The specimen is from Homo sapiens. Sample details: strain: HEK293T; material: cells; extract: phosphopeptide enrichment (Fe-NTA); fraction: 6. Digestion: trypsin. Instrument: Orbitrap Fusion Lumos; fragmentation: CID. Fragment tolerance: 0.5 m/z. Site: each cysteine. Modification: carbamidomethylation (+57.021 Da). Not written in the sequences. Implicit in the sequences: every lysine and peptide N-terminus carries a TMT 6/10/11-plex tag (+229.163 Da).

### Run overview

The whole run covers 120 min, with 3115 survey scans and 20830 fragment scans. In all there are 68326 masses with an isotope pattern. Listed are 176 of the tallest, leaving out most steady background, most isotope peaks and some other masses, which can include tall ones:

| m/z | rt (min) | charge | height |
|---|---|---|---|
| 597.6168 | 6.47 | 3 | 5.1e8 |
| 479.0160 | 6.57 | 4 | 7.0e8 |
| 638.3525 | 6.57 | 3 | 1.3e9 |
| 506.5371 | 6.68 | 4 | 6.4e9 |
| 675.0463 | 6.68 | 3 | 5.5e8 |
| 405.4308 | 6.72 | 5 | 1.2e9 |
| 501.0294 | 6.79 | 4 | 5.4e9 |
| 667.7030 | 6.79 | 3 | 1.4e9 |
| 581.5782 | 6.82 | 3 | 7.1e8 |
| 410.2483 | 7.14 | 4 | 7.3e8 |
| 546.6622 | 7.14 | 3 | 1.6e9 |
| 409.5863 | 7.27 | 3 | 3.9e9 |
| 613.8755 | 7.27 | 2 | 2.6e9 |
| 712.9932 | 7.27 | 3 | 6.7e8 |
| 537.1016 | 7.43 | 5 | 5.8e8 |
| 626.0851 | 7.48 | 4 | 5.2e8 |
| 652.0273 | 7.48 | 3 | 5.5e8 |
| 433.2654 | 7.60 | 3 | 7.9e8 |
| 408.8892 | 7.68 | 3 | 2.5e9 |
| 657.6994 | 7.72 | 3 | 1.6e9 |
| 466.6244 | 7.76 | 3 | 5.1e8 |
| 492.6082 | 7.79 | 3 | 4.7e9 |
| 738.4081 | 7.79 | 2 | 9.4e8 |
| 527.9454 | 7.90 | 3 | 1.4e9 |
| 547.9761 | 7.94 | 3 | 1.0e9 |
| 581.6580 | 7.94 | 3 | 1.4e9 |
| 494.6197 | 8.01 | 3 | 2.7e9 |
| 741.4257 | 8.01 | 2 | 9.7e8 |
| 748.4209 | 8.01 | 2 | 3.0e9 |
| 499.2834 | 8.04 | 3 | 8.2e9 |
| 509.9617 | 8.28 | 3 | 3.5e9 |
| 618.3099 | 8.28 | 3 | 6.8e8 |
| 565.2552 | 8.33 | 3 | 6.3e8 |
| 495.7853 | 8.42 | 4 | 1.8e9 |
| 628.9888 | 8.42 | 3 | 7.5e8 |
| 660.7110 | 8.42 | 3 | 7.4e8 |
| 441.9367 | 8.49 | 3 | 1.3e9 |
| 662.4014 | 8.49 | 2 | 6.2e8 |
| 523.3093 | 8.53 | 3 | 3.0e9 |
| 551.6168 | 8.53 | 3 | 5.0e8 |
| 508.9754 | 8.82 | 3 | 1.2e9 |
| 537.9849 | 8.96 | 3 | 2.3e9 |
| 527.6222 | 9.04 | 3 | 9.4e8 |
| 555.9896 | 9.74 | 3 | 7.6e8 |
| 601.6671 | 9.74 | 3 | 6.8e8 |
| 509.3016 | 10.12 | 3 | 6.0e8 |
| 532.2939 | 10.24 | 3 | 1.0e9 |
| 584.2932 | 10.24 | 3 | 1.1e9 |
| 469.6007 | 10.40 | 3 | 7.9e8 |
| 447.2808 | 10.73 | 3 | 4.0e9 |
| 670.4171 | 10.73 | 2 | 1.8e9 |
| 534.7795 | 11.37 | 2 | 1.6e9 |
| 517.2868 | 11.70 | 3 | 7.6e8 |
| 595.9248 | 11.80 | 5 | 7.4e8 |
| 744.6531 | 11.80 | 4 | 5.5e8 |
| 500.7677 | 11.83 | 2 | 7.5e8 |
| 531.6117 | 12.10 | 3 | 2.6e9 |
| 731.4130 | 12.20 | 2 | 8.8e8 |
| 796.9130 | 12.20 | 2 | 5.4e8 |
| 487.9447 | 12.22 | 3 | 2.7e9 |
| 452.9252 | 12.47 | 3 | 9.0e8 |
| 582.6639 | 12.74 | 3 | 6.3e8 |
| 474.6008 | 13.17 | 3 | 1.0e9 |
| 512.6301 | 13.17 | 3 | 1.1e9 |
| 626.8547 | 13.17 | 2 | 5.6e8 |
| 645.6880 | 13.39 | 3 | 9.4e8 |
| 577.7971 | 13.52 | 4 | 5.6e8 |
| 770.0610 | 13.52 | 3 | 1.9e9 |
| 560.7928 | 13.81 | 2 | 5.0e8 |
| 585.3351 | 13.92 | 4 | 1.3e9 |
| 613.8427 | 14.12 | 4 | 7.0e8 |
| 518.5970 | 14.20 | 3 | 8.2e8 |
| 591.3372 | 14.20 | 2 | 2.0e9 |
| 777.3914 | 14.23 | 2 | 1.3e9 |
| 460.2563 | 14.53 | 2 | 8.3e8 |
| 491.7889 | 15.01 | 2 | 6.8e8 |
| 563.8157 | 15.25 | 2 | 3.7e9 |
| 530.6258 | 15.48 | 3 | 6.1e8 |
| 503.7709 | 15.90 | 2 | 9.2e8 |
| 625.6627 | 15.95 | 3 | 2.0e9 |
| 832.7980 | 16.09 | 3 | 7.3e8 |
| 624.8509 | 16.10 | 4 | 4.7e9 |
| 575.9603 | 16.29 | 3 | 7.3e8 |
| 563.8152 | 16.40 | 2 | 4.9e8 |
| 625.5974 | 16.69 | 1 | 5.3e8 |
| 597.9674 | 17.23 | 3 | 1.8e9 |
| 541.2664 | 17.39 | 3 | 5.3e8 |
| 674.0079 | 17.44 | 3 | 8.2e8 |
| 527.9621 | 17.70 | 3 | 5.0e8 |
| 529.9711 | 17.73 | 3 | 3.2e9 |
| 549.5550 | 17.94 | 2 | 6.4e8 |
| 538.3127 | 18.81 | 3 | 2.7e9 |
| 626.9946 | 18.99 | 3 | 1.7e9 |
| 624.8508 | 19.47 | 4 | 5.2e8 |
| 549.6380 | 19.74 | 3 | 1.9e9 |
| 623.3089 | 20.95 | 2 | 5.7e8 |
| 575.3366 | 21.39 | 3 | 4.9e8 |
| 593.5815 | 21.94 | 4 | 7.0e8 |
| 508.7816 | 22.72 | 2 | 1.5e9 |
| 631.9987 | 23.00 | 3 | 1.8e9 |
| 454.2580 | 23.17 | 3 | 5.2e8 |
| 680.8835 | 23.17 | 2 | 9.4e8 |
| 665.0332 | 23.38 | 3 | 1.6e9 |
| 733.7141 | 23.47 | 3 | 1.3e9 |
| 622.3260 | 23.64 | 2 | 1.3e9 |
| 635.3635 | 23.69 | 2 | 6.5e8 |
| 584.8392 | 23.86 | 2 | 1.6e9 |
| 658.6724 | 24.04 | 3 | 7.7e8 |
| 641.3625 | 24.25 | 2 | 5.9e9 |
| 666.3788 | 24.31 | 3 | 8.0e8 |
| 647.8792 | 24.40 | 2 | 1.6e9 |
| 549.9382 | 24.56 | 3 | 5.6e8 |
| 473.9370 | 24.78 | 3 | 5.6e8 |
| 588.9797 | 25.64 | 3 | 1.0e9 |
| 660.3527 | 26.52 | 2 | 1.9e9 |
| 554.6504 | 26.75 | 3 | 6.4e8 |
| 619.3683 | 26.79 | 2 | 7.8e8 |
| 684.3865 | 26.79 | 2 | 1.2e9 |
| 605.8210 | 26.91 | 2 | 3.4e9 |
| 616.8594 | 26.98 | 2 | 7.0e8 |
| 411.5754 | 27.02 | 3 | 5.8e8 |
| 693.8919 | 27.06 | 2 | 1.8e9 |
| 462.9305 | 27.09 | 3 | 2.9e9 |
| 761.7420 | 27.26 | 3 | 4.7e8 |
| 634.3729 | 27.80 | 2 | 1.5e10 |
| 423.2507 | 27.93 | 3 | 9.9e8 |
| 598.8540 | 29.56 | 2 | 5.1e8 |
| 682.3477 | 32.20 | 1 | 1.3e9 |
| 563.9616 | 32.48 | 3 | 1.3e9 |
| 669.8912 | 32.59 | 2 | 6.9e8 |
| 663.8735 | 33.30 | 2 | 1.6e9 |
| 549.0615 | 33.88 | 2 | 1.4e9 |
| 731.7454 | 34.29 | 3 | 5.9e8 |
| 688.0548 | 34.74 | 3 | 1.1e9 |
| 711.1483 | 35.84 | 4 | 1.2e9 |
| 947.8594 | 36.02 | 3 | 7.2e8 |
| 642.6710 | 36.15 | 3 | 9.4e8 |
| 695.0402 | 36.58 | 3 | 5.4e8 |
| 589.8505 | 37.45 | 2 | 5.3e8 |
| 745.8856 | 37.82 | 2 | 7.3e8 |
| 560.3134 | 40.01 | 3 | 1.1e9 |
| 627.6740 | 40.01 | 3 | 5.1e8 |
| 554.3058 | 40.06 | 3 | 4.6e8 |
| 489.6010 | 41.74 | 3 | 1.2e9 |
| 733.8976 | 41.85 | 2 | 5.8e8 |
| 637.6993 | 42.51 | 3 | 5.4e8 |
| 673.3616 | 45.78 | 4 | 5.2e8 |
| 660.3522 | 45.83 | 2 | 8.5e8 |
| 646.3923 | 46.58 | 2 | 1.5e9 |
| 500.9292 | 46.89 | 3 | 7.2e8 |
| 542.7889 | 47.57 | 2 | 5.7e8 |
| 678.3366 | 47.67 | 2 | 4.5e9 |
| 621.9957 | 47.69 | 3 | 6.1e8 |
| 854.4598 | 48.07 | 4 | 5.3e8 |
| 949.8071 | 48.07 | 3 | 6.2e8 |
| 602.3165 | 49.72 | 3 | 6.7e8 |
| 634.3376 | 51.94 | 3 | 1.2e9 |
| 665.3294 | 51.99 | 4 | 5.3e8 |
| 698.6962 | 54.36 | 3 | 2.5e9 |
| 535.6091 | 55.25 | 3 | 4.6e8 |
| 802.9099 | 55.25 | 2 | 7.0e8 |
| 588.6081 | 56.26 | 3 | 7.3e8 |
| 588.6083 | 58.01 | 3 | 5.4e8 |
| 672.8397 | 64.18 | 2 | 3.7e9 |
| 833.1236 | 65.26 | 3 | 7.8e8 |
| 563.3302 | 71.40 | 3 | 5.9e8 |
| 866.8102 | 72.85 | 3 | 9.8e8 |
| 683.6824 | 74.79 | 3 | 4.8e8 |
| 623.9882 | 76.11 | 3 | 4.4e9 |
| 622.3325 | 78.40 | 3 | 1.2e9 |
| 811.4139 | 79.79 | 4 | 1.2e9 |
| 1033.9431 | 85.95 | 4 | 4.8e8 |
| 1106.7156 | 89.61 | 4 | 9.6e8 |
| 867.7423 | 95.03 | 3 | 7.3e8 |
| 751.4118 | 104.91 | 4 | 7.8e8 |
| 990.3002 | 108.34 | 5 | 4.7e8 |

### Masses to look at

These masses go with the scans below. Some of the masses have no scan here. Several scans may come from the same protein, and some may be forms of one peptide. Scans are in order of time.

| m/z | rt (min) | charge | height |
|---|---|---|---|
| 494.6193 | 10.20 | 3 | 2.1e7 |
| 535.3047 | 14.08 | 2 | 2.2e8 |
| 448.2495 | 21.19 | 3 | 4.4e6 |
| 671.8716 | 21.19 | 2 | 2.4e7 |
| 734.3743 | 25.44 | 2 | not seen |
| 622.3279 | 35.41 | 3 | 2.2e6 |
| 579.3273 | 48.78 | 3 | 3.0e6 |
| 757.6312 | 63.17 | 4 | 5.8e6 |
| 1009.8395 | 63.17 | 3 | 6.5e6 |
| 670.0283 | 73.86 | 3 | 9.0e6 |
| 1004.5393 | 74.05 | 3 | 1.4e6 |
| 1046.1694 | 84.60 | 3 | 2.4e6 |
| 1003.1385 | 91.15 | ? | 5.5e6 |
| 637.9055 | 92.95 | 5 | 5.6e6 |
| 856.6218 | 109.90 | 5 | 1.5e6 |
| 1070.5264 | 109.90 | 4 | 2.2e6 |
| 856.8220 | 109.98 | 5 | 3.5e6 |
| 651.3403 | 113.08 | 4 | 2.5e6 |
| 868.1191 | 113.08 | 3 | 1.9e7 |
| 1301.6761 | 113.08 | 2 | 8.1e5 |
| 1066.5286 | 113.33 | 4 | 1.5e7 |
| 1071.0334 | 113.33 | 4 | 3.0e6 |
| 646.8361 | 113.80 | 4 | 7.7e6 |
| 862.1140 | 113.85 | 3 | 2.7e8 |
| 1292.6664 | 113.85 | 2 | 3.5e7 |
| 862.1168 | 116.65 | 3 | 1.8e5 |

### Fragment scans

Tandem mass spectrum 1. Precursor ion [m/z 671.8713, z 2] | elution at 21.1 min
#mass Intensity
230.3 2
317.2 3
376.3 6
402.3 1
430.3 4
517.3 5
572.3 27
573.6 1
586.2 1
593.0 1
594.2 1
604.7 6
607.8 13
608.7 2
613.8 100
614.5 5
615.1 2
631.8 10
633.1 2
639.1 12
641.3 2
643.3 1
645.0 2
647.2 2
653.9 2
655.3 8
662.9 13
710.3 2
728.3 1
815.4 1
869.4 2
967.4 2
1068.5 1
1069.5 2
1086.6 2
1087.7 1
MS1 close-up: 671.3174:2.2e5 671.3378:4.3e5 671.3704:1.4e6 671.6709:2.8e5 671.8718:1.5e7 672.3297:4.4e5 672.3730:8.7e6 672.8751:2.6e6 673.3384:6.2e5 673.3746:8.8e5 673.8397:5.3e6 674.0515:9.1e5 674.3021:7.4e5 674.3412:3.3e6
Candidate sequences:
1. SLSSS[Phospho]PVK (0.85)
2. SISSPVS[Phospho]K (0.10)
More than one sequence is compatible with the scan.
Matched peaks under the best match:
b1: 317.2
y1: 376.3
b2: 430.3
b3: 517.3
y3: 572.3
precursor-H2O^2: 662.9
y6-H3PO4: 815.4
b7-H3PO4: 869.4

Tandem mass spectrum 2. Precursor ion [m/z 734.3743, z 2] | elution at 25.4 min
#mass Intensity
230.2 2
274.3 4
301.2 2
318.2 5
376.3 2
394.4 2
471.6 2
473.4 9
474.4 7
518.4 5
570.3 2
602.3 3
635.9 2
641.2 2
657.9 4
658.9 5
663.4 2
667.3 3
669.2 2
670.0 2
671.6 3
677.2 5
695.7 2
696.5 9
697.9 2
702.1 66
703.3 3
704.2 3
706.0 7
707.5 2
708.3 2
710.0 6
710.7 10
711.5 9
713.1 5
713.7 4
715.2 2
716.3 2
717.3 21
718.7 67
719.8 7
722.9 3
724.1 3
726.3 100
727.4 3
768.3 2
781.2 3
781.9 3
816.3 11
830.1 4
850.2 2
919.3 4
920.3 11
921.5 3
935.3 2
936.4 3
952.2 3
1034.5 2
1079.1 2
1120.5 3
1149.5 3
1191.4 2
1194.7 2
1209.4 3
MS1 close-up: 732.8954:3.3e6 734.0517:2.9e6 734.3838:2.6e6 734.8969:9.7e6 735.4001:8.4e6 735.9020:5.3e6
Candidate sequences: none found

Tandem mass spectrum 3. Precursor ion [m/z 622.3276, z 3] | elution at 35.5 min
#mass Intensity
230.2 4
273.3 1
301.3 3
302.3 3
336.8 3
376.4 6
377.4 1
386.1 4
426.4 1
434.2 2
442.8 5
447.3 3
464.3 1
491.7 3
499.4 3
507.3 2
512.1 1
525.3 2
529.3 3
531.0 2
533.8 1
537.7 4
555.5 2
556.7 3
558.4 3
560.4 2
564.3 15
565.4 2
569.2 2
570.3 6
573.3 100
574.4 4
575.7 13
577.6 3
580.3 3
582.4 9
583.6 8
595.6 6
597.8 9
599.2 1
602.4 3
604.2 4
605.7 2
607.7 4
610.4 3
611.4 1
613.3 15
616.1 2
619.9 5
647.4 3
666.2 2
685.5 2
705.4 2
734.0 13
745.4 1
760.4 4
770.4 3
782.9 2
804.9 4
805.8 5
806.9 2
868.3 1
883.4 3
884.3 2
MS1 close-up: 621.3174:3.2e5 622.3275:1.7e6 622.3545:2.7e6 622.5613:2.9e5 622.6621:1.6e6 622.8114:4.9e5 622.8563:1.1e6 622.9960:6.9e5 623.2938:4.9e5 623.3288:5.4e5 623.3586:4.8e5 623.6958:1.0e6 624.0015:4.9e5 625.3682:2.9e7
Candidate sequences:
1. APMPGSLPDS[Phospho]ARK (0.99)
Matched peaks:
b1: 301.3
y4-H3PO4^2: 336.8
y1: 376.4
y1 iso1: 377.4
y7-H3PO4^2: 499.4
b3: 529.3
y10-H3PO4^2: 619.9
y11-H3PO4^2: 685.5
y12-H3PO4^2: 734.0
b7: 883.4

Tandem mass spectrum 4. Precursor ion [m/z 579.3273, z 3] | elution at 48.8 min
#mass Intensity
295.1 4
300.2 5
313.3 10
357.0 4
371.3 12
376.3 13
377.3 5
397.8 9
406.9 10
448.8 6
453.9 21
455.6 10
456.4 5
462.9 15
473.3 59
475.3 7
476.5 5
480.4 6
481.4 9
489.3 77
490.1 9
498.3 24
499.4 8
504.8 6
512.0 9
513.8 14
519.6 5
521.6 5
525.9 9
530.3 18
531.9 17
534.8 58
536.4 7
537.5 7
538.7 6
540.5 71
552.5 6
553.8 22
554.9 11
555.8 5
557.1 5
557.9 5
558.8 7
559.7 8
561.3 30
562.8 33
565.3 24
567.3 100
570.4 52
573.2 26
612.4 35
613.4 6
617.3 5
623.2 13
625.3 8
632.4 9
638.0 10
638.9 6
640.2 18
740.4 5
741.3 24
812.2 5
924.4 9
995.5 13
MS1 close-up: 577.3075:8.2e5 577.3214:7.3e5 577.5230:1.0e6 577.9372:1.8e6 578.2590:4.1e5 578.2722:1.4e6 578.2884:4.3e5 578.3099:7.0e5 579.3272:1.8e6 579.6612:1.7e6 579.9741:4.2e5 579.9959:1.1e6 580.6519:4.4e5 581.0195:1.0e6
Candidate sequences:
1. AVVLPGGTATS[Phospho]PK (0.98)
Matched peaks:
y4^2: 371.3
y1: 376.3
y1 iso1: 377.3
y5^2: 406.9
b8-H2O^2: 453.9
b8^2: 462.9
y2: 473.3
b3-H2O: 481.4
b9-H2O^2: 489.3
b9^2: 498.3
y9-H3PO4^2: 513.8
y9-H2O^2: 553.8
y9^2: 562.8
y10-H3PO4^2: 570.4
precursor-H2O^3: 573.2
b4: 612.4
b4 iso1: 613.4
y3: 640.2
y4: 741.3
y5: 812.2
b8: 924.4
b9: 995.5

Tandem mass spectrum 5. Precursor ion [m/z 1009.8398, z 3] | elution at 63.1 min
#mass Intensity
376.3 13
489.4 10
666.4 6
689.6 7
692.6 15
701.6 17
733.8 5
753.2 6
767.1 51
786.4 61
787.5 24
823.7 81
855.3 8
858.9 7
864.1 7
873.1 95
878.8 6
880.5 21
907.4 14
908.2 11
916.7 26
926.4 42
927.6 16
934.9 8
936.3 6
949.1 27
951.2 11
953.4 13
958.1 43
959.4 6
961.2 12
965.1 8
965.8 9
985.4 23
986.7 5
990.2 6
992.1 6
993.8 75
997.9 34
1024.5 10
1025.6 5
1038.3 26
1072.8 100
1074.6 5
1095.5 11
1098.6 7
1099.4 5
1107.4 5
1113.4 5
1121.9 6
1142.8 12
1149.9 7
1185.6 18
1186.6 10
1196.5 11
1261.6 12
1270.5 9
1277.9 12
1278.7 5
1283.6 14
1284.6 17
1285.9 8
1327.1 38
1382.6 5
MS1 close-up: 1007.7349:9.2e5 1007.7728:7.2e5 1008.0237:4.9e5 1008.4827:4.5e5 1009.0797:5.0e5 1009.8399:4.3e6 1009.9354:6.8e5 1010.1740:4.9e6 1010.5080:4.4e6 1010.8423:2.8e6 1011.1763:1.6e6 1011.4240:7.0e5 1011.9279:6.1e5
Candidate sequences:
1. SSSSSSQPEHSAMLVSTAAS[Phospho]PSLIK (0.99)
Matched peaks:
y1: 376.3
y2: 489.4
b12^2: 701.6
b13^2: 767.1
y5: 786.4
y5 iso1: 787.5
b14^2: 823.7
b15^2: 873.1
b16-H2O^2: 907.4
b16^2: 916.7
y7-H3PO4: 926.4
y7-H3PO4 iso1: 927.6
y6: 953.4
b17-H2O^2: 958.1
b8-H2O: 959.4
y16^2: 961.2
y7: 1024.5
b19^2: 1038.3
b20-H3PO4^2: 1072.8
y18^2: 1074.6
y8: 1095.5
y9-H3PO4: 1098.6
b20^2: 1121.9
y10-H3PO4: 1185.6
y10-H3PO4 iso1: 1186.6
y9: 1196.5
b23^2: 1270.5
b24-H3PO4^2: 1277.9
y10: 1283.6
y11-H3PO4: 1284.6
b24^2: 1327.1
y11: 1382.6

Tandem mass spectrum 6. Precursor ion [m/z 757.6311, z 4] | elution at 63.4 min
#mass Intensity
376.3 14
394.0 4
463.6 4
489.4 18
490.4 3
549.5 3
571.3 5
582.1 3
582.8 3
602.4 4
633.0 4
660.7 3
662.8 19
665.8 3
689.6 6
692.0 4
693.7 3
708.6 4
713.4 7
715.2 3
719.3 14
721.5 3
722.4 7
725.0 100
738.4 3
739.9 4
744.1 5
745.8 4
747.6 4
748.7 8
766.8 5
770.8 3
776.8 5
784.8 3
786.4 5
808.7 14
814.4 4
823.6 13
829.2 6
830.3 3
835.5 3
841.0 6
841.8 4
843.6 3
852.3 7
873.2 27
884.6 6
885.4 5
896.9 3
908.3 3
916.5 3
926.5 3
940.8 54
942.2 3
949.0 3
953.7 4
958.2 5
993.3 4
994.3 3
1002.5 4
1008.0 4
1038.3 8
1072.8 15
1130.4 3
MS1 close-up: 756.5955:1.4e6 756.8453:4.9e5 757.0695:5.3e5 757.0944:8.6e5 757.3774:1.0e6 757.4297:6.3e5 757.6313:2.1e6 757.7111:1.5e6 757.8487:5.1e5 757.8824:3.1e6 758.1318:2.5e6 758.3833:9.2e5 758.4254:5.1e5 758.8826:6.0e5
The same neutral mass as scan 5, at another charge and at about the same time. The peaks in common include scan 5's b14^2, b15^2, y1, y2, y5 and y6.
Candidate sequences:
1. SSSSSSQPEHSAMLVSTAAS[Phospho]PSLIK (0.95)
Matched peaks:
y1: 376.3
y2: 489.4
y2 iso1: 490.4
y3: 602.4
y4: 689.6
y12^2: 748.7
y5: 786.4
b14^2: 823.6
b15^2: 873.2
y7-H3PO4: 926.5
y6: 953.7
b20-H3PO4^2: 1072.8

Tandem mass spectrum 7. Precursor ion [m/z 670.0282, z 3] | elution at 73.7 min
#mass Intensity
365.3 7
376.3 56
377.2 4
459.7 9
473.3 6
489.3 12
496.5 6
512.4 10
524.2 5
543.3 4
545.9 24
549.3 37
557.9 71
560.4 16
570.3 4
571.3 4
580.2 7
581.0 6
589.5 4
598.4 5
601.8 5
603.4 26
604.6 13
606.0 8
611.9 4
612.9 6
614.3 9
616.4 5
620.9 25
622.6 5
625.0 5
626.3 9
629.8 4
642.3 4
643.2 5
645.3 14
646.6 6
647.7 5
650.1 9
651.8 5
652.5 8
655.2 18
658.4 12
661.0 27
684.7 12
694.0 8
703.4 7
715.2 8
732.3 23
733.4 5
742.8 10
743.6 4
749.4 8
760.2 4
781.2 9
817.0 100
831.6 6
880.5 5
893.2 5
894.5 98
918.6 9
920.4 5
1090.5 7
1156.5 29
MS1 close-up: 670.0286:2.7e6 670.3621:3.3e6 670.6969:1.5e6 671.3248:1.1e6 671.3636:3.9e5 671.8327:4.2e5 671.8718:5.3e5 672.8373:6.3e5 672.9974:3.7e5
Candidate sequences:
1. ASS[Phospho]PELPVSVENIK (0.75)
2. AS[Phospho]SPELPVSVENIK (0.25)
Too few site-determining ions to place the modification firmly.
Matched peaks under the best match:
y1: 376.3
y1 iso1: 377.2
y6^2: 459.7
y2: 489.3
b8^2: 545.9
y8-H2O^2 or y8-NH3^2: 549.3
y8^2: 557.9
y3: 603.4
y9^2: 614.3
b10-H2O^2: 629.8
b11^2: 703.4
y4: 732.3
y4 iso1: 733.4
b5: 781.2
b13^2: 817.0
y5: 831.6
b6: 894.5
y6: 918.6
b8: 1090.5

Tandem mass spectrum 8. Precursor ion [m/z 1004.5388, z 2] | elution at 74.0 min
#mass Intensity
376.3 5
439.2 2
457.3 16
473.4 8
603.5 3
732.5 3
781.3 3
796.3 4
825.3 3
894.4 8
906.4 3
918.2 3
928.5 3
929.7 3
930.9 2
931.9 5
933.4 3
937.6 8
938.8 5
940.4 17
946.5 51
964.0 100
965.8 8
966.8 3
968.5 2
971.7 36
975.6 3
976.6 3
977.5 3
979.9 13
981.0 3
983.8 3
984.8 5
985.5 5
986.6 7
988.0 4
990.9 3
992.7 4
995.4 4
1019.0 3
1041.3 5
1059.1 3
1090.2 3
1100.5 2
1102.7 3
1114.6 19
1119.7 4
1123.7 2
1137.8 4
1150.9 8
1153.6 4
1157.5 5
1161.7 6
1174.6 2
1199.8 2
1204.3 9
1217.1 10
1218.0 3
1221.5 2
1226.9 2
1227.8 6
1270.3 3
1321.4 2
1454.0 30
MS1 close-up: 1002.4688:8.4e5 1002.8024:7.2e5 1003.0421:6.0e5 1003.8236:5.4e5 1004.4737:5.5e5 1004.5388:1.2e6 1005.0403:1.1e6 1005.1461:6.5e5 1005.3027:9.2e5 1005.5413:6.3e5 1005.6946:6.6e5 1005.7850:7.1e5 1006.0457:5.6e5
Candidate sequences:
1. ASS[Phospho]PELPVSVENIK (0.85)
2. AS[Phospho]SPELPVSVENIK (0.10)
Too few site-determining ions to place the modification firmly.
Matched peaks under the best match:
y1: 376.3
b3-H3PO4: 457.3
y3: 603.5
y4: 732.5
b5: 781.3
b6-H3PO4: 796.3
b6: 894.4
b8-H3PO4: 992.7
y8: 1114.6
y9: 1227.8
y11: 1454.0

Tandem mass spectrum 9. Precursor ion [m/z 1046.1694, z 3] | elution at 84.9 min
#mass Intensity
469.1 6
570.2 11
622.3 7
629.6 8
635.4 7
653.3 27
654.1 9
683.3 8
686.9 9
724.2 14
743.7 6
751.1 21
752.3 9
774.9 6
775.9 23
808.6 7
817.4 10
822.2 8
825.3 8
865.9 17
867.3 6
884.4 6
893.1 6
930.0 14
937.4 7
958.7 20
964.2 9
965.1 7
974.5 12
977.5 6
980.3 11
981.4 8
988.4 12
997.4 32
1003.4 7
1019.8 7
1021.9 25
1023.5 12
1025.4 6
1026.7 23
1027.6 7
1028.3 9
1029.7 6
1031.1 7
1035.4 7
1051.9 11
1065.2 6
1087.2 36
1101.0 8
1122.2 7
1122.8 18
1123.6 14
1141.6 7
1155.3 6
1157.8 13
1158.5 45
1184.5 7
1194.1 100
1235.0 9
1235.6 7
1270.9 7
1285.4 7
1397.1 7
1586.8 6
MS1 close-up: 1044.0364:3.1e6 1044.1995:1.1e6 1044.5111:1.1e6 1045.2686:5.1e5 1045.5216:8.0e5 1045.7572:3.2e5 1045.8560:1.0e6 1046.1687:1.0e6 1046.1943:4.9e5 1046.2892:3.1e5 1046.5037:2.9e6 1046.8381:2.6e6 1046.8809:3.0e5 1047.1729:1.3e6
Candidate sequences:
1. AGPDLPSLPSHALEDEGWAAAAPSPGS[Phospho]AR (0.55)
2. AGPDLPSLPSHALEDEGWAAAAPS[Phospho]PGSAR (0.45)
Too few site-determining ions to place the modification firmly.
Matched peaks under the best match:
b4: 570.2
y7-H3PO4: 653.3
b5: 683.3
b12^2: 686.9
y8-H3PO4: 724.2
y7: 751.1
y7 iso1: 752.3
y16-H2O^2: 817.4
y8: 822.2
b15^2: 865.9
b7: 867.3
y9: 893.1
b16^2: 930.0
y11-H3PO4: 937.4
b17^2: 958.7
y10: 964.2
y10 iso1: 965.1
b8: 980.3
b8 iso1: 981.4
y11: 1035.4
b18^2: 1051.9
b19^2: 1087.2
b20^2: 1122.8
b21^2: 1158.5
b22-H2O^2: 1184.5
y25-H3PO4^2: 1235.0
b24^2: 1285.4
b27-H3PO4^2: 1397.1

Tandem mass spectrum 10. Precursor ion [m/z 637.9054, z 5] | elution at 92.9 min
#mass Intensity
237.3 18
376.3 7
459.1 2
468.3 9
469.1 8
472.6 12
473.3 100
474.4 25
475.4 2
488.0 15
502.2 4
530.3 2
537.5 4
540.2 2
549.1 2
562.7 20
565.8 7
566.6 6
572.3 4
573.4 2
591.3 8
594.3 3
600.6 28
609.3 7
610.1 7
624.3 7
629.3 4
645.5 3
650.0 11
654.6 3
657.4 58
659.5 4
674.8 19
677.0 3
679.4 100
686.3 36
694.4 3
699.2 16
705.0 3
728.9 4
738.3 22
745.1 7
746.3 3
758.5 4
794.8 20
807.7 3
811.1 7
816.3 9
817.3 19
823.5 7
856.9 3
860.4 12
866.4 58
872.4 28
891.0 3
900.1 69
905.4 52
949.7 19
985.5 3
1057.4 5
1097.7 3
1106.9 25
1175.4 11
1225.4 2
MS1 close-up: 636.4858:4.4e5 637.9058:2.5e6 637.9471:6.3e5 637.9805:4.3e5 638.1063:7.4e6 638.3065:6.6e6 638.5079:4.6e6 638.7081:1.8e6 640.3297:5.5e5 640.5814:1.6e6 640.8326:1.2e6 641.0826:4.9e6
Candidate sequences: unknown

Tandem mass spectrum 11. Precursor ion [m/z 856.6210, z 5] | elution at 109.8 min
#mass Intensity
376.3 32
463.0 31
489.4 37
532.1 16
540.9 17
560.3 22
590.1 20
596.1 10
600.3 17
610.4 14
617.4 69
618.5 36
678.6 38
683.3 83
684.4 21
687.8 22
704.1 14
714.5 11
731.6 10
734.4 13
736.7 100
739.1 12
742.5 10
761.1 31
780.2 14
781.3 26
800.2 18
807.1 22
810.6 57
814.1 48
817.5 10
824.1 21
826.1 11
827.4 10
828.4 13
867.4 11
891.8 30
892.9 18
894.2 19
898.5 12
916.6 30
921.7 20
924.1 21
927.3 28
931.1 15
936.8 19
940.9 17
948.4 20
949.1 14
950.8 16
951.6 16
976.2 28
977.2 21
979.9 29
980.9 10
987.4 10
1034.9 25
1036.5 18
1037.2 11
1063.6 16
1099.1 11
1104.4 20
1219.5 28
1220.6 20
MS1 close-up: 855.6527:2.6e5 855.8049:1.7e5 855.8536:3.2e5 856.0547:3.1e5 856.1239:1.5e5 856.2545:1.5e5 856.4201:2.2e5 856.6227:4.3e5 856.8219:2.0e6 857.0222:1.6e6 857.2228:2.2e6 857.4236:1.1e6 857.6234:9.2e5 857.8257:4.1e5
Candidate sequences:
1. EGALT[Phospho]PPPFPSSFELAQENGPGM[Oxidation]QPPVSS[Phospho]PPLGALK (0.55)
2. EGALTPPPFPSS[Phospho]FELAQENGPGM[Oxidation]QPPVSS[Phospho]PPLGALK (0.10)
3. EGALTPPPFPS[Phospho]SFELAQENGPGM[Oxidation]QPPVSS[Phospho]PPLGALK (0.10)
4. EGALT[Phospho]PPPFPSSFELAQENGPGM[Oxidation]QPPVS[Phospho]SPPLGALK (0.10)
Too few site-determining ions to place the modification firmly.
Matched peaks under the best match:
y1: 376.3
y7^2: 463.0
y2: 489.4
y3: 560.3
b4: 600.3
y4: 617.4
y4 iso1: 618.5
b5-H3PO4: 683.3
b5-H3PO4 iso1: 684.4
b5: 781.3
y6: 827.4
y18^2: 1036.5
b18^2: 1104.4
b9: 1219.5
b9 iso1: 1220.6

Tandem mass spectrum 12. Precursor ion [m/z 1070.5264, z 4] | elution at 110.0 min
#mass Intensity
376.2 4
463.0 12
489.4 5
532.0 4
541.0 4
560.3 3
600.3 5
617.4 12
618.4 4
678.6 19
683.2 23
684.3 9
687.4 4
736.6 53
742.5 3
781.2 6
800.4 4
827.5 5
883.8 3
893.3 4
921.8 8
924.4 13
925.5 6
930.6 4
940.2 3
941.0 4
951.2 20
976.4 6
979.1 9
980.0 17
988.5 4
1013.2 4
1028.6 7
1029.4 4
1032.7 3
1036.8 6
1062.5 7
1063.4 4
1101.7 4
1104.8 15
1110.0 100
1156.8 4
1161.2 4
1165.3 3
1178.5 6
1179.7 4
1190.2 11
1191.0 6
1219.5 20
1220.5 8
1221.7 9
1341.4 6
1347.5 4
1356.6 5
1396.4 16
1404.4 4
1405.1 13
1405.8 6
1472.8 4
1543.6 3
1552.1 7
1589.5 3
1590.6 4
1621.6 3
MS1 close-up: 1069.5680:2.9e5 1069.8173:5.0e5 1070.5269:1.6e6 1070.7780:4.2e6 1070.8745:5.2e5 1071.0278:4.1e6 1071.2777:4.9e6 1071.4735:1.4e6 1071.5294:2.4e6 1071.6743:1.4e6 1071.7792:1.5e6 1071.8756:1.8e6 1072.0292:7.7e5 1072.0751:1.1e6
Candidate sequences:
1. EGALT[Phospho]PPPFPSSFELAQENGPGM[Oxidation]QPPVSS[Phospho]PPLGALK (0.60)
2. EGALT[Phospho]PPPFPSSFELAQENGPGM[Oxidation]QPPVS[Phospho]SPPLGALK (0.15)
3. EGALTPPPFPSS[Phospho]FELAQENGPGM[Oxidation]QPPVSS[Phospho]PPLGALK (0.10)
4. EGALTPPPFPS[Phospho]SFELAQENGPGM[Oxidation]QPPVSS[Phospho]PPLGALK (0.10)
Too few site-determining ions to place the modification firmly.
Matched peaks under the best match:
y1: 376.2
y7^2: 463.0
y2: 489.4
y9-H3PO4^2: 541.0
y3: 560.3
b4: 600.3
y4: 617.4
y4 iso1: 618.4
b5-H3PO4: 683.2
b5-H3PO4 iso1: 684.3
y12-H3PO4^2: 687.4
y12^2: 736.6
b5: 781.2
y13^2: 800.4
y6: 827.5
y7: 924.4
y7 iso1: 925.5
y17-H3PO4^2: 930.6
y16^2: 951.2
b18^2: 1104.8
y20^2: 1165.3
y9: 1178.5
y10-H3PO4: 1179.7
b20^2: 1190.2
b9: 1219.5
b9 iso1: 1220.5
y11-H2O: 1356.6
b24^2: 1405.1

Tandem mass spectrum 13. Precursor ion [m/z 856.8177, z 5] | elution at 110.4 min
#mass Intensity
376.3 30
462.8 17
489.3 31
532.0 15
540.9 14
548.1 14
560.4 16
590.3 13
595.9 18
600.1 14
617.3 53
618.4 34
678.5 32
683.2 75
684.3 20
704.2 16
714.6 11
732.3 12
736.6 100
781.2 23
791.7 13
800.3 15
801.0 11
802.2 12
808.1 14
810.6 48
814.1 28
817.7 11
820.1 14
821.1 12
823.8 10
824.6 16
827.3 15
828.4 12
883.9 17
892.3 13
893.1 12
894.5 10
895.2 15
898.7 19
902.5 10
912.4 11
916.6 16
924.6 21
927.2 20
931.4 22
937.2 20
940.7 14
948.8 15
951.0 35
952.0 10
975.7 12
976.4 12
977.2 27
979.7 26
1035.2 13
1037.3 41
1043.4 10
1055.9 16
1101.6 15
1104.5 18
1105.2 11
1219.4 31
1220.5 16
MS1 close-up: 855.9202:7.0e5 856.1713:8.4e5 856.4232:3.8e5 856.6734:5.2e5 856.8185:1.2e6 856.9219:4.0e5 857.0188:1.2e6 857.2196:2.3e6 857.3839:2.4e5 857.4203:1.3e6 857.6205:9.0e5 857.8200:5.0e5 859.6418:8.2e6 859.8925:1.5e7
Candidate sequences:
1. EGALT[Phospho]PPPFPSSFELAQENGPGM[Oxidation]QPPVSS[Phospho]PPLGALK selected as M+1 (0.30)
2. EGALT[Phospho]PPPFPSSFELAQEN[Deamidated]GPGM[Oxidation]QPPVS[Phospho]SPPLGALK (0.25)
3. EGALTPPPFPSS[Phospho]FELAQENGPGM[Oxidation]QPPVSS[Phospho]PPLGALK selected as M+1 (0.15)
4. EGALTPPPFPS[Phospho]SFELAQENGPGM[Oxidation]QPPVSS[Phospho]PPLGALK selected as M+1 (0.10)
Matched peaks under the best match:
y1: 376.3
y2: 489.3
y3: 560.4
y4: 617.3
b5-H3PO4: 683.2
b5-H3PO4 iso1: 684.3
y12^2: 736.6
b5: 781.2
y6: 827.3
y7: 924.6
y16^2: 951.0
b18^2: 1104.5
b9: 1219.4
b9 iso1: 1220.5

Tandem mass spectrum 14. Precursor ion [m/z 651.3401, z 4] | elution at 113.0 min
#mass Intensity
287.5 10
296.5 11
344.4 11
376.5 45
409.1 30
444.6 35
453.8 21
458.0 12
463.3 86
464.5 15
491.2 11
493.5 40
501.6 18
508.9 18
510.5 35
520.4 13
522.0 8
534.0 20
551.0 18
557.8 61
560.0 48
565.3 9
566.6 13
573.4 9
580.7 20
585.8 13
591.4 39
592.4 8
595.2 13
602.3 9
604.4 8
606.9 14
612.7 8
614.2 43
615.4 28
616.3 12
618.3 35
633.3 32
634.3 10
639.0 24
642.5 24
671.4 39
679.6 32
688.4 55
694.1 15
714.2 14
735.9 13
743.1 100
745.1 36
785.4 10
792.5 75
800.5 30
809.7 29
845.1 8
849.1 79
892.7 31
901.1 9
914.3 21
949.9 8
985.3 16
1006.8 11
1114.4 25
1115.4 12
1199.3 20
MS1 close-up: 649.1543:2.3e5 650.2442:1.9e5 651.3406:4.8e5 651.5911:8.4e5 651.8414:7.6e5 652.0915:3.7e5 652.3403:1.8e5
Candidate sequences:
1. VFQT[Phospho]EAELQEVISDLQSK (0.99)
Matched peaks:
y3^2: 296.5
y1: 376.5
y6^2: 453.8
y2: 463.3
y2 iso1: 464.5
y7^2: 510.5
y8^2: 560.0
y3-H2O: 573.4
y3: 591.4
y3 iso1: 592.4
b3: 604.4
y10^2: 688.4
b10-H3PO4^2: 694.1
b10^2: 743.1
y11^2: 745.1
b4: 785.4
b11^2: 792.5
y12^2: 809.7
y13^2: 845.1
b12^2: 849.1
b13^2: 892.7
b5: 914.3
b14^2: 949.9
b6: 985.3
b15^2: 1006.8
b17^2 or b7: 1114.4

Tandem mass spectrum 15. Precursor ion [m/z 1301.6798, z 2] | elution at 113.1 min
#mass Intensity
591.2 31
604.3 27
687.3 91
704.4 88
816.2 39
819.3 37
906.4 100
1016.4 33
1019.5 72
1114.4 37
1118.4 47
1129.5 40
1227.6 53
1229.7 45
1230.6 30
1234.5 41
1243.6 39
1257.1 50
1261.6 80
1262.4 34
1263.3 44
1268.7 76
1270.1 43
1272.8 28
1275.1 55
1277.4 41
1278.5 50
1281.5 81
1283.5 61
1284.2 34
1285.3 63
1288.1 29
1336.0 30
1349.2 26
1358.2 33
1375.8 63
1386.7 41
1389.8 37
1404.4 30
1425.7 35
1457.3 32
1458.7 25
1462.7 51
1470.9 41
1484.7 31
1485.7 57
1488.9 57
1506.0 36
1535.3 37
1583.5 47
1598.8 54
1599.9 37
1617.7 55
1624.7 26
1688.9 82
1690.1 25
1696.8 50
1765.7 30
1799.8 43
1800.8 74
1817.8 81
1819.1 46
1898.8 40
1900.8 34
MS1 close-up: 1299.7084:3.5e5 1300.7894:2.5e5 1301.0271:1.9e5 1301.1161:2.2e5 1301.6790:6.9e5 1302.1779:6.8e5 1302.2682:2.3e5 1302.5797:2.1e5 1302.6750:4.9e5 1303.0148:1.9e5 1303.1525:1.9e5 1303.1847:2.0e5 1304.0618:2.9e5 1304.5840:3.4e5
Candidate sequences:
1. VFQT[Phospho]EAELQEVISDLQSK (0.90)
Matched peaks:
y3: 591.2
b3: 604.3
b4-H3PO4: 687.3
y4: 704.4
b5-H3PO4: 816.2
y5: 819.3
y6: 906.4
b7-H3PO4: 1016.4
y7: 1019.5
b7: 1114.4
y8: 1118.4
b8-H3PO4: 1129.5
b8: 1227.6
y10: 1375.8
b10-H3PO4: 1386.7
b10: 1484.7
b11-H3PO4: 1485.7
y11: 1488.9
b11: 1583.5
b12-H3PO4: 1598.8
b12-H3PO4 iso1: 1599.9
y12: 1617.7
y13: 1688.9
b12: 1696.8
b14-H3PO4: 1800.8
y14: 1817.8
b14: 1898.8
y15-H3PO4: 1900.8

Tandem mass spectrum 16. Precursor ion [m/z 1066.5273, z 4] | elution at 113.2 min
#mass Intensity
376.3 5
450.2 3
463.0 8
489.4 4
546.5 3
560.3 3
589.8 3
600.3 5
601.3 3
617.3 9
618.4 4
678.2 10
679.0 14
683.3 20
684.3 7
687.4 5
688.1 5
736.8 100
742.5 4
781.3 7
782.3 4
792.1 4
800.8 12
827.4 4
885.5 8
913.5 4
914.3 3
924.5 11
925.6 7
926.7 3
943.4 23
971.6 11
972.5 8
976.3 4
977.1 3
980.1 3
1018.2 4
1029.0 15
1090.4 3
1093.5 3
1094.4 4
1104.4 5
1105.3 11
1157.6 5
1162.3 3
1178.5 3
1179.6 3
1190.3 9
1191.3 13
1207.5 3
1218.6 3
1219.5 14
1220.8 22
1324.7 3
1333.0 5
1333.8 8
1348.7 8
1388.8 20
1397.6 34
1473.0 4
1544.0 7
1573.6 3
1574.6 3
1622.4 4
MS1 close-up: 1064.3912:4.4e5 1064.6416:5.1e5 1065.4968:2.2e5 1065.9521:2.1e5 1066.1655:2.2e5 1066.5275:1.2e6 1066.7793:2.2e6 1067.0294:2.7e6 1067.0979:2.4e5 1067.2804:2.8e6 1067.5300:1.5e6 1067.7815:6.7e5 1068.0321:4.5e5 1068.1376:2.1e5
Candidate sequences:
1. EGALT[Phospho]PPPFPSSFELAQENGPGMQPPVSS[Phospho]PPLGALK (0.65)
2. EGALTPPPFPSS[Phospho]FELAQENGPGMQPPVSS[Phospho]PPLGALK (0.15)
3. EGALTPPPFPS[Phospho]SFELAQENGPGMQPPVSS[Phospho]PPLGALK (0.10)
4. EGALT[Phospho]PPPFPSSFELAQENGPGMQPPVS[Phospho]SPPLGALK (0.05)
Too few site-determining ions to place the modification firmly.
Matched peaks under the best match:
y1: 376.3
y2: 489.4
y3: 560.3
y9^2: 589.8
y4: 617.3
y4 iso1: 618.4
b5-H3PO4: 683.3
b5-H3PO4 iso1: 684.3
y12-H3PO4^2: 687.4
b5: 781.3
b5 iso1: 782.3
y13^2: 800.8
y6: 827.4
y7: 924.5
y7 iso1: 925.6
y16^2: 943.4
y17^2: 971.6
y18^2: 1029.0
b18^2: 1104.4
y9: 1178.5
b20^2: 1190.3
b10-H3PO4: 1218.6
b9: 1219.5

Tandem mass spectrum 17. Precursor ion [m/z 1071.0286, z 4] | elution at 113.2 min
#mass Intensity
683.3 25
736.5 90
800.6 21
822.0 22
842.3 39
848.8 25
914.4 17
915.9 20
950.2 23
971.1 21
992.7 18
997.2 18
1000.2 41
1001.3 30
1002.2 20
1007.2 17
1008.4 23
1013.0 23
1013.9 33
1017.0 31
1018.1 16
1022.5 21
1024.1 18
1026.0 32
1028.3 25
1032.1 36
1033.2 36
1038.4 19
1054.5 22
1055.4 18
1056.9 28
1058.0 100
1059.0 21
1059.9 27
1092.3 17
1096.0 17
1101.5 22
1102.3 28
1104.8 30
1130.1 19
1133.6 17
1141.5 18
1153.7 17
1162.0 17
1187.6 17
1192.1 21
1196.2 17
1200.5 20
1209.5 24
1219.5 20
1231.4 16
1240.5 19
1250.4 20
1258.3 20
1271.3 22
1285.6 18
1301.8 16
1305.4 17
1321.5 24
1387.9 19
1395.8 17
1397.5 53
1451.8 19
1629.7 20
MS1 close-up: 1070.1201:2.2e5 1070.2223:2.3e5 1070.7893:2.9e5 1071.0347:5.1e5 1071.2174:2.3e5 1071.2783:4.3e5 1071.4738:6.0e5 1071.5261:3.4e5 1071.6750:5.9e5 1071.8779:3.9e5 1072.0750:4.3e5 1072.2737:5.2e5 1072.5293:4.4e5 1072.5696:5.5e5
Candidate sequences: unidentified

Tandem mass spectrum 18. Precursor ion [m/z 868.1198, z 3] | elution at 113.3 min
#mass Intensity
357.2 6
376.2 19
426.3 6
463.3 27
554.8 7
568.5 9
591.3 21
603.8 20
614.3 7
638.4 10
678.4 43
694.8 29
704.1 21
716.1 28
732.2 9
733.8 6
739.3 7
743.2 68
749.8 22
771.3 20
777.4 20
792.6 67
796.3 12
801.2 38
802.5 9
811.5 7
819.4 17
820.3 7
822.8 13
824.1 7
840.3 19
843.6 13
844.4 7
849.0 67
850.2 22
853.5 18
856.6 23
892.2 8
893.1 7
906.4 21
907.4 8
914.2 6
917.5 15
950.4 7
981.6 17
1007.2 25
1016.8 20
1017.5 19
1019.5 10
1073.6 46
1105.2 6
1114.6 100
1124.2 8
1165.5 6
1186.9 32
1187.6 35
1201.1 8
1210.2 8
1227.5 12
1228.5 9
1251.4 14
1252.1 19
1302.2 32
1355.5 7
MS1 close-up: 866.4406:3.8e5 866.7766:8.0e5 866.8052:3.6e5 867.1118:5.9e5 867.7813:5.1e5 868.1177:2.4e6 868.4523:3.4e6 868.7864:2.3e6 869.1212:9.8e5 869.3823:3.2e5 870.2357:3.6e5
The same neutral mass as scan 14, in a different charge state and at about the same time. Shared peaks include that scan's b5, b10^2, b11^2, b12^2, y1, y2 and y3.
Candidate sequences:
1. VFQT[Phospho]EAELQEVISDLQSK (0.99)
Matched peaks:
y1: 376.2
y2: 463.3
y3: 591.3
b8^2: 614.3
b9^2: 678.4
b10-H2O^2: 733.8
b10^2: 743.2
b11^2: 792.6
y5-NH3: 802.5
y5: 819.4
y5 iso1: 820.3
b13-H3PO4^2: 843.6
b12^2: 849.0
y6: 906.4
y6 iso1: 907.4
b5: 914.2
y7: 1019.5
b17-H2O^2: 1105.2
b8: 1227.5
b8 iso1: 1228.5
b9: 1355.5

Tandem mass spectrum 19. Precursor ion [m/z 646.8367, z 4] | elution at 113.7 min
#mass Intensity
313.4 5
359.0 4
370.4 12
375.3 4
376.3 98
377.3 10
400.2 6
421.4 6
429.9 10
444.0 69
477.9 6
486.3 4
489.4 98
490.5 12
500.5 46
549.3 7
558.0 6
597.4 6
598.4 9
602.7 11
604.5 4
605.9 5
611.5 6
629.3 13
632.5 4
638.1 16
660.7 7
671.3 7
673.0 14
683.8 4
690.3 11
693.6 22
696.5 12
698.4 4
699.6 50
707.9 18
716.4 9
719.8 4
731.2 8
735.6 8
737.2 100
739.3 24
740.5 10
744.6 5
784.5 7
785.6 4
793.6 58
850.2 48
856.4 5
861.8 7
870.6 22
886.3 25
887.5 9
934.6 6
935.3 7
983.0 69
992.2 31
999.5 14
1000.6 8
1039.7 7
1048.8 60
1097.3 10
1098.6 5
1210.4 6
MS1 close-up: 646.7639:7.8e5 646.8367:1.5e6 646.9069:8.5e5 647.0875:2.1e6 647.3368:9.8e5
Candidate sequences:
1. LGPQNFIDETS[Phospho]DIENLLK (0.90)
2. LGPQNFIDET[Phospho]SDIENLLK (0.10)
Too few site-determining ions to place the modification firmly.
Matched peaks under the best match:
b5^2: 370.4
y1: 376.3
y1 iso1: 377.3
b2: 400.2
b6^2: 444.0
y2: 489.4
y2 iso1: 490.5
b7^2: 500.5
a4: 597.4
y9^2: 671.3
b10^2: 673.0
y4-H2O: 698.4
y4: 716.4
y10^2: 735.6
b5: 739.3
y11-H3PO4^2: 744.6
y11^2: 793.6
y12^2: 850.2
b13^2: 870.6
b6 or b14-H3PO4^2: 886.3
b15-H2O^2: 983.0
b15^2: 992.2
b7 or b16-H3PO4^2: 999.5
b16^2: 1048.8

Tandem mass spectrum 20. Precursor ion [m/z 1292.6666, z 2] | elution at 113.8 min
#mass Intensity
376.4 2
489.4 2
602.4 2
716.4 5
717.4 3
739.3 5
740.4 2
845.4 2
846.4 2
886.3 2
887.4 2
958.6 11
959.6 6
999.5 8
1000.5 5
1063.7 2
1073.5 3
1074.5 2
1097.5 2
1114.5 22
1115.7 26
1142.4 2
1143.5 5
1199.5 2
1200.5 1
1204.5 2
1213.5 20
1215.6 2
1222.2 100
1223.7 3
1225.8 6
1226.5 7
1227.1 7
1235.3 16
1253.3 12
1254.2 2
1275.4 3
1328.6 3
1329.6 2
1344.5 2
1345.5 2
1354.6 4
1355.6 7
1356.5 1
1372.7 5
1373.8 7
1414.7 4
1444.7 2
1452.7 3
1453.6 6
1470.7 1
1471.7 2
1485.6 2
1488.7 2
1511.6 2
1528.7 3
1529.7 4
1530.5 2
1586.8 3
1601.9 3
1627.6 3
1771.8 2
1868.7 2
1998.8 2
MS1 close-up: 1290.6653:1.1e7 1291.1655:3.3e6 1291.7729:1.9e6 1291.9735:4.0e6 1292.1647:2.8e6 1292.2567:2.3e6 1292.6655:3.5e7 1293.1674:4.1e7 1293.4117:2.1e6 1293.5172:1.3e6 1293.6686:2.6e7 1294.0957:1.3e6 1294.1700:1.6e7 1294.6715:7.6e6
The same neutral mass as scan 19, in a different charge state and at about the same time. The peaks in common include that scan's b5, y1, y2 and y4.
Candidate sequences:
1. LGPQNFIDETS[Phospho]DIENLLK (0.90)
2. LGPQNFIDET[Phospho]SDIENLLK (0.05)
Too few site-determining ions to place the modification firmly.
Matched peaks under the best match:
y1: 376.4
y2: 489.4
y3: 602.4
y4: 716.4
b5: 739.3
b5 iso1: 740.4
y5: 845.4
b6: 886.3
y6: 958.6
y6 iso1: 959.6
b7: 999.5
b7 iso1: 1000.5
y7: 1073.5
y7 iso1: 1074.5
b8-NH3: 1097.5
b8: 1114.5
a9: 1215.6
y8-NH3: 1223.7
b9-NH3: 1226.5
b10: 1344.5
b10 iso1: 1345.5
y10-H3PO4: 1372.7
y10-H2O: 1452.7
y10-NH3: 1453.6
b11: 1511.6
b12-H3PO4: 1528.7

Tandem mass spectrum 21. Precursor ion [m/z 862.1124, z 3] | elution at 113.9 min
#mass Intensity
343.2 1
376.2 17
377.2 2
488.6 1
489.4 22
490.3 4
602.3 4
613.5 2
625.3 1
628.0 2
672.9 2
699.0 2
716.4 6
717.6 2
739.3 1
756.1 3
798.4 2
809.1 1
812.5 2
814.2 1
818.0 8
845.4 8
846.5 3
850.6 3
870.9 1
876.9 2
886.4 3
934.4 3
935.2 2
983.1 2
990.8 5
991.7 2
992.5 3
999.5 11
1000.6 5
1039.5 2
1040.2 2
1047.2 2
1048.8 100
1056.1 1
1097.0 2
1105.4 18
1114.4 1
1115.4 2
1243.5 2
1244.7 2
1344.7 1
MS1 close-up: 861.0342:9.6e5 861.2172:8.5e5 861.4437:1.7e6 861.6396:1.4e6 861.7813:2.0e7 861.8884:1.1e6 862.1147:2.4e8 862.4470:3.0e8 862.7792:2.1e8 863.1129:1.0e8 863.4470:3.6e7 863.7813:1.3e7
The same neutral mass as scan 19, in a different charge state and at about the same time. Shared peaks include scan 19's b16^2, y1, y2 and y4.
Candidate sequences:
1. LGPQNFIDETS[Phospho]DIENLLK (0.95)
Matched peaks:
y1: 376.2
y1 iso1: 377.2
y2: 489.4
y2 iso1: 490.3
y3: 602.3
y4: 716.4
y4 iso1: 717.6
y5: 845.4
y5 iso1: 846.5
b6: 886.4
b7 or b16-H3PO4^2: 999.5
b16^2: 1048.8
b17^2: 1105.4

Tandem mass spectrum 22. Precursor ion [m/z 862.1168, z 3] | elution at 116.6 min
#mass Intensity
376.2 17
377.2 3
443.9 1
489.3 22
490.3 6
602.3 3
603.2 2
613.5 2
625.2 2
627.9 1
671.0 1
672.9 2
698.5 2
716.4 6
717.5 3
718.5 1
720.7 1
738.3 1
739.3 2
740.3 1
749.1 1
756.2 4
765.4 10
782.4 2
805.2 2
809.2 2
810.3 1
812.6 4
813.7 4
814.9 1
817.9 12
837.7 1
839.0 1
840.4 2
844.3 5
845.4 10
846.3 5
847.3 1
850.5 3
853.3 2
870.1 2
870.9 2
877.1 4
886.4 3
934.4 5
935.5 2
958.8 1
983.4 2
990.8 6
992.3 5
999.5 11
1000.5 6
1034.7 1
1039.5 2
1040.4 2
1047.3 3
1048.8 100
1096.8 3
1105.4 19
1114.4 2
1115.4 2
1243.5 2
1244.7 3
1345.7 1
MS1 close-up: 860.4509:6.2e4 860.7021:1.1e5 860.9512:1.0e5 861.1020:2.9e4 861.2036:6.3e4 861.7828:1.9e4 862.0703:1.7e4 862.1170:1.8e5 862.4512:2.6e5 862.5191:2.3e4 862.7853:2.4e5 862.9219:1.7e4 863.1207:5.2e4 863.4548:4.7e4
The same neutral mass as scan 20, at another charge, but 3 min later. The peaks in common include that scan's b6, b7, y1, y2, y3, y4 and y5.
Candidate sequences:
1. LGPQNFIDETS[Phospho]DIENLLK (0.80)
2. LGPQNFIDET[Phospho]SDIENLLK (0.20)
Too few site-determining ions to place the modification firmly.
Matched peaks under the best match:
y1: 376.2
y1 iso1: 377.2
y2: 489.3
y2 iso1: 490.3
y3: 602.3
y3 iso1: 603.2
b10^2: 672.9
y4: 716.4
y4 iso1: 717.5
b11^2: 756.2
b12-H3PO4^2: 765.4
y5: 845.4
y5 iso1: 846.3
b6: 886.4
b7: 999.5
b7 iso1: 1000.5
b16-H2O^2: 1039.5
b16^2: 1048.8
b17^2: 1105.4
b9: 1243.5

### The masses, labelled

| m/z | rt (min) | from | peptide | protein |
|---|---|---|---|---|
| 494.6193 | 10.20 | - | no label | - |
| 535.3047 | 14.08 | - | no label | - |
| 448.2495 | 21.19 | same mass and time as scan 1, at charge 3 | SLSSS[Phospho]PVK | CDC42EP4 |
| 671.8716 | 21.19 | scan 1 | SLSSS[Phospho]PVK | CDC42EP4 |
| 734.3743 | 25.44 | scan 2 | no label | - |
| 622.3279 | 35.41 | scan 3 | APMPGSLPDS[Phospho]ARK | KANSL1 |
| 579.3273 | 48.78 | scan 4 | AVVLPGGTATS[Phospho]PK | ZNF687 |
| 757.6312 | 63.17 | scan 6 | SSSSSSQPEHSAMLVSTAAS[Phospho]PSLIK | TMPO |
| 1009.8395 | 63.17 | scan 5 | SSSSSSQPEHSAMLVSTAAS[Phospho]PSLIK | TMPO |
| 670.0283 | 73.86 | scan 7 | ASS[Phospho]PELPVSVENIK (site uncertain) | L3MBTL2 |
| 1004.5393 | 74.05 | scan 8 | ASS[Phospho]PELPVSVENIK (site uncertain) | L3MBTL2 |
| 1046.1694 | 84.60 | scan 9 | AGPDLPSLPSHALEDEGWAAAAPSPGS[Phospho]AR (site uncertain) | CDC42EP4 |
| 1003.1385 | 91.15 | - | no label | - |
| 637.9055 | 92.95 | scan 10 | no label | - |
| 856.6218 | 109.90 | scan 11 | EGALT[Phospho]PPPFPSSFELAQENGPGM[Oxidation]QPPVSS[Phospho]PPLGALK (site uncertain) | ZNF687 |
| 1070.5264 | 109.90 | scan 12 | EGALT[Phospho]PPPFPSSFELAQENGPGM[Oxidation]QPPVSS[Phospho]PPLGALK (site uncertain) | ZNF687 |
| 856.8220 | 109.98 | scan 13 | EGALT[Phospho]PPPFPSSFELAQENGPGM[Oxidation]QPPVSS[Phospho]PPLGALK selected as M+1 (only a guess) | ZNF687, if the peptide is right |
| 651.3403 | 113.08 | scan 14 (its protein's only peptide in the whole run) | VFQT[Phospho]EAELQEVISDLQSK | RAD50 (rests on one peptide) |
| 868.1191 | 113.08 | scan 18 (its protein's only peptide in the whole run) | VFQT[Phospho]EAELQEVISDLQSK | RAD50 (rests on one peptide) |
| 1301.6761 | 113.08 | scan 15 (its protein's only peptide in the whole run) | VFQT[Phospho]EAELQEVISDLQSK | RAD50 (rests on one peptide) |
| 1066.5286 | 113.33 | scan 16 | EGALT[Phospho]PPPFPSSFELAQENGPGMQPPVSS[Phospho]PPLGALK (site uncertain) | ZNF687 |
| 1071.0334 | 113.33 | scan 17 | no label | - |
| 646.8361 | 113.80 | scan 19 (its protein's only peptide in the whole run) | LGPQNFIDETS[Phospho]DIENLLK (site uncertain) | BMS1 (rests on one peptide) |
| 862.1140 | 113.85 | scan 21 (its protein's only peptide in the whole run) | LGPQNFIDETS[Phospho]DIENLLK | BMS1 (rests on one peptide) |
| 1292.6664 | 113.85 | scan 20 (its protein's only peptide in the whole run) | LGPQNFIDETS[Phospho]DIENLLK (site uncertain) | BMS1 (rests on one peptide) |
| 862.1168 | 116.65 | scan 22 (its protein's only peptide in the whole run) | LGPQNFIDETS[Phospho]DIENLLK (site uncertain) | BMS1 (rests on one peptide) |

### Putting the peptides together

- Scans 1 and 9: 2 peptides of Cdc42 effector protein 4 (CDC42EP4, Q9H3Q1). These scans cover residues 138-145 and 269-297 of its 356 residues.
- Scans 4, 11, 12 and 16: 2 peptides of Zinc finger protein 687 (ZNF687, Q8N1G0). These scans cover residues 187-222 and 423-435 of its 1237 residues. Scan 13 may belong here too.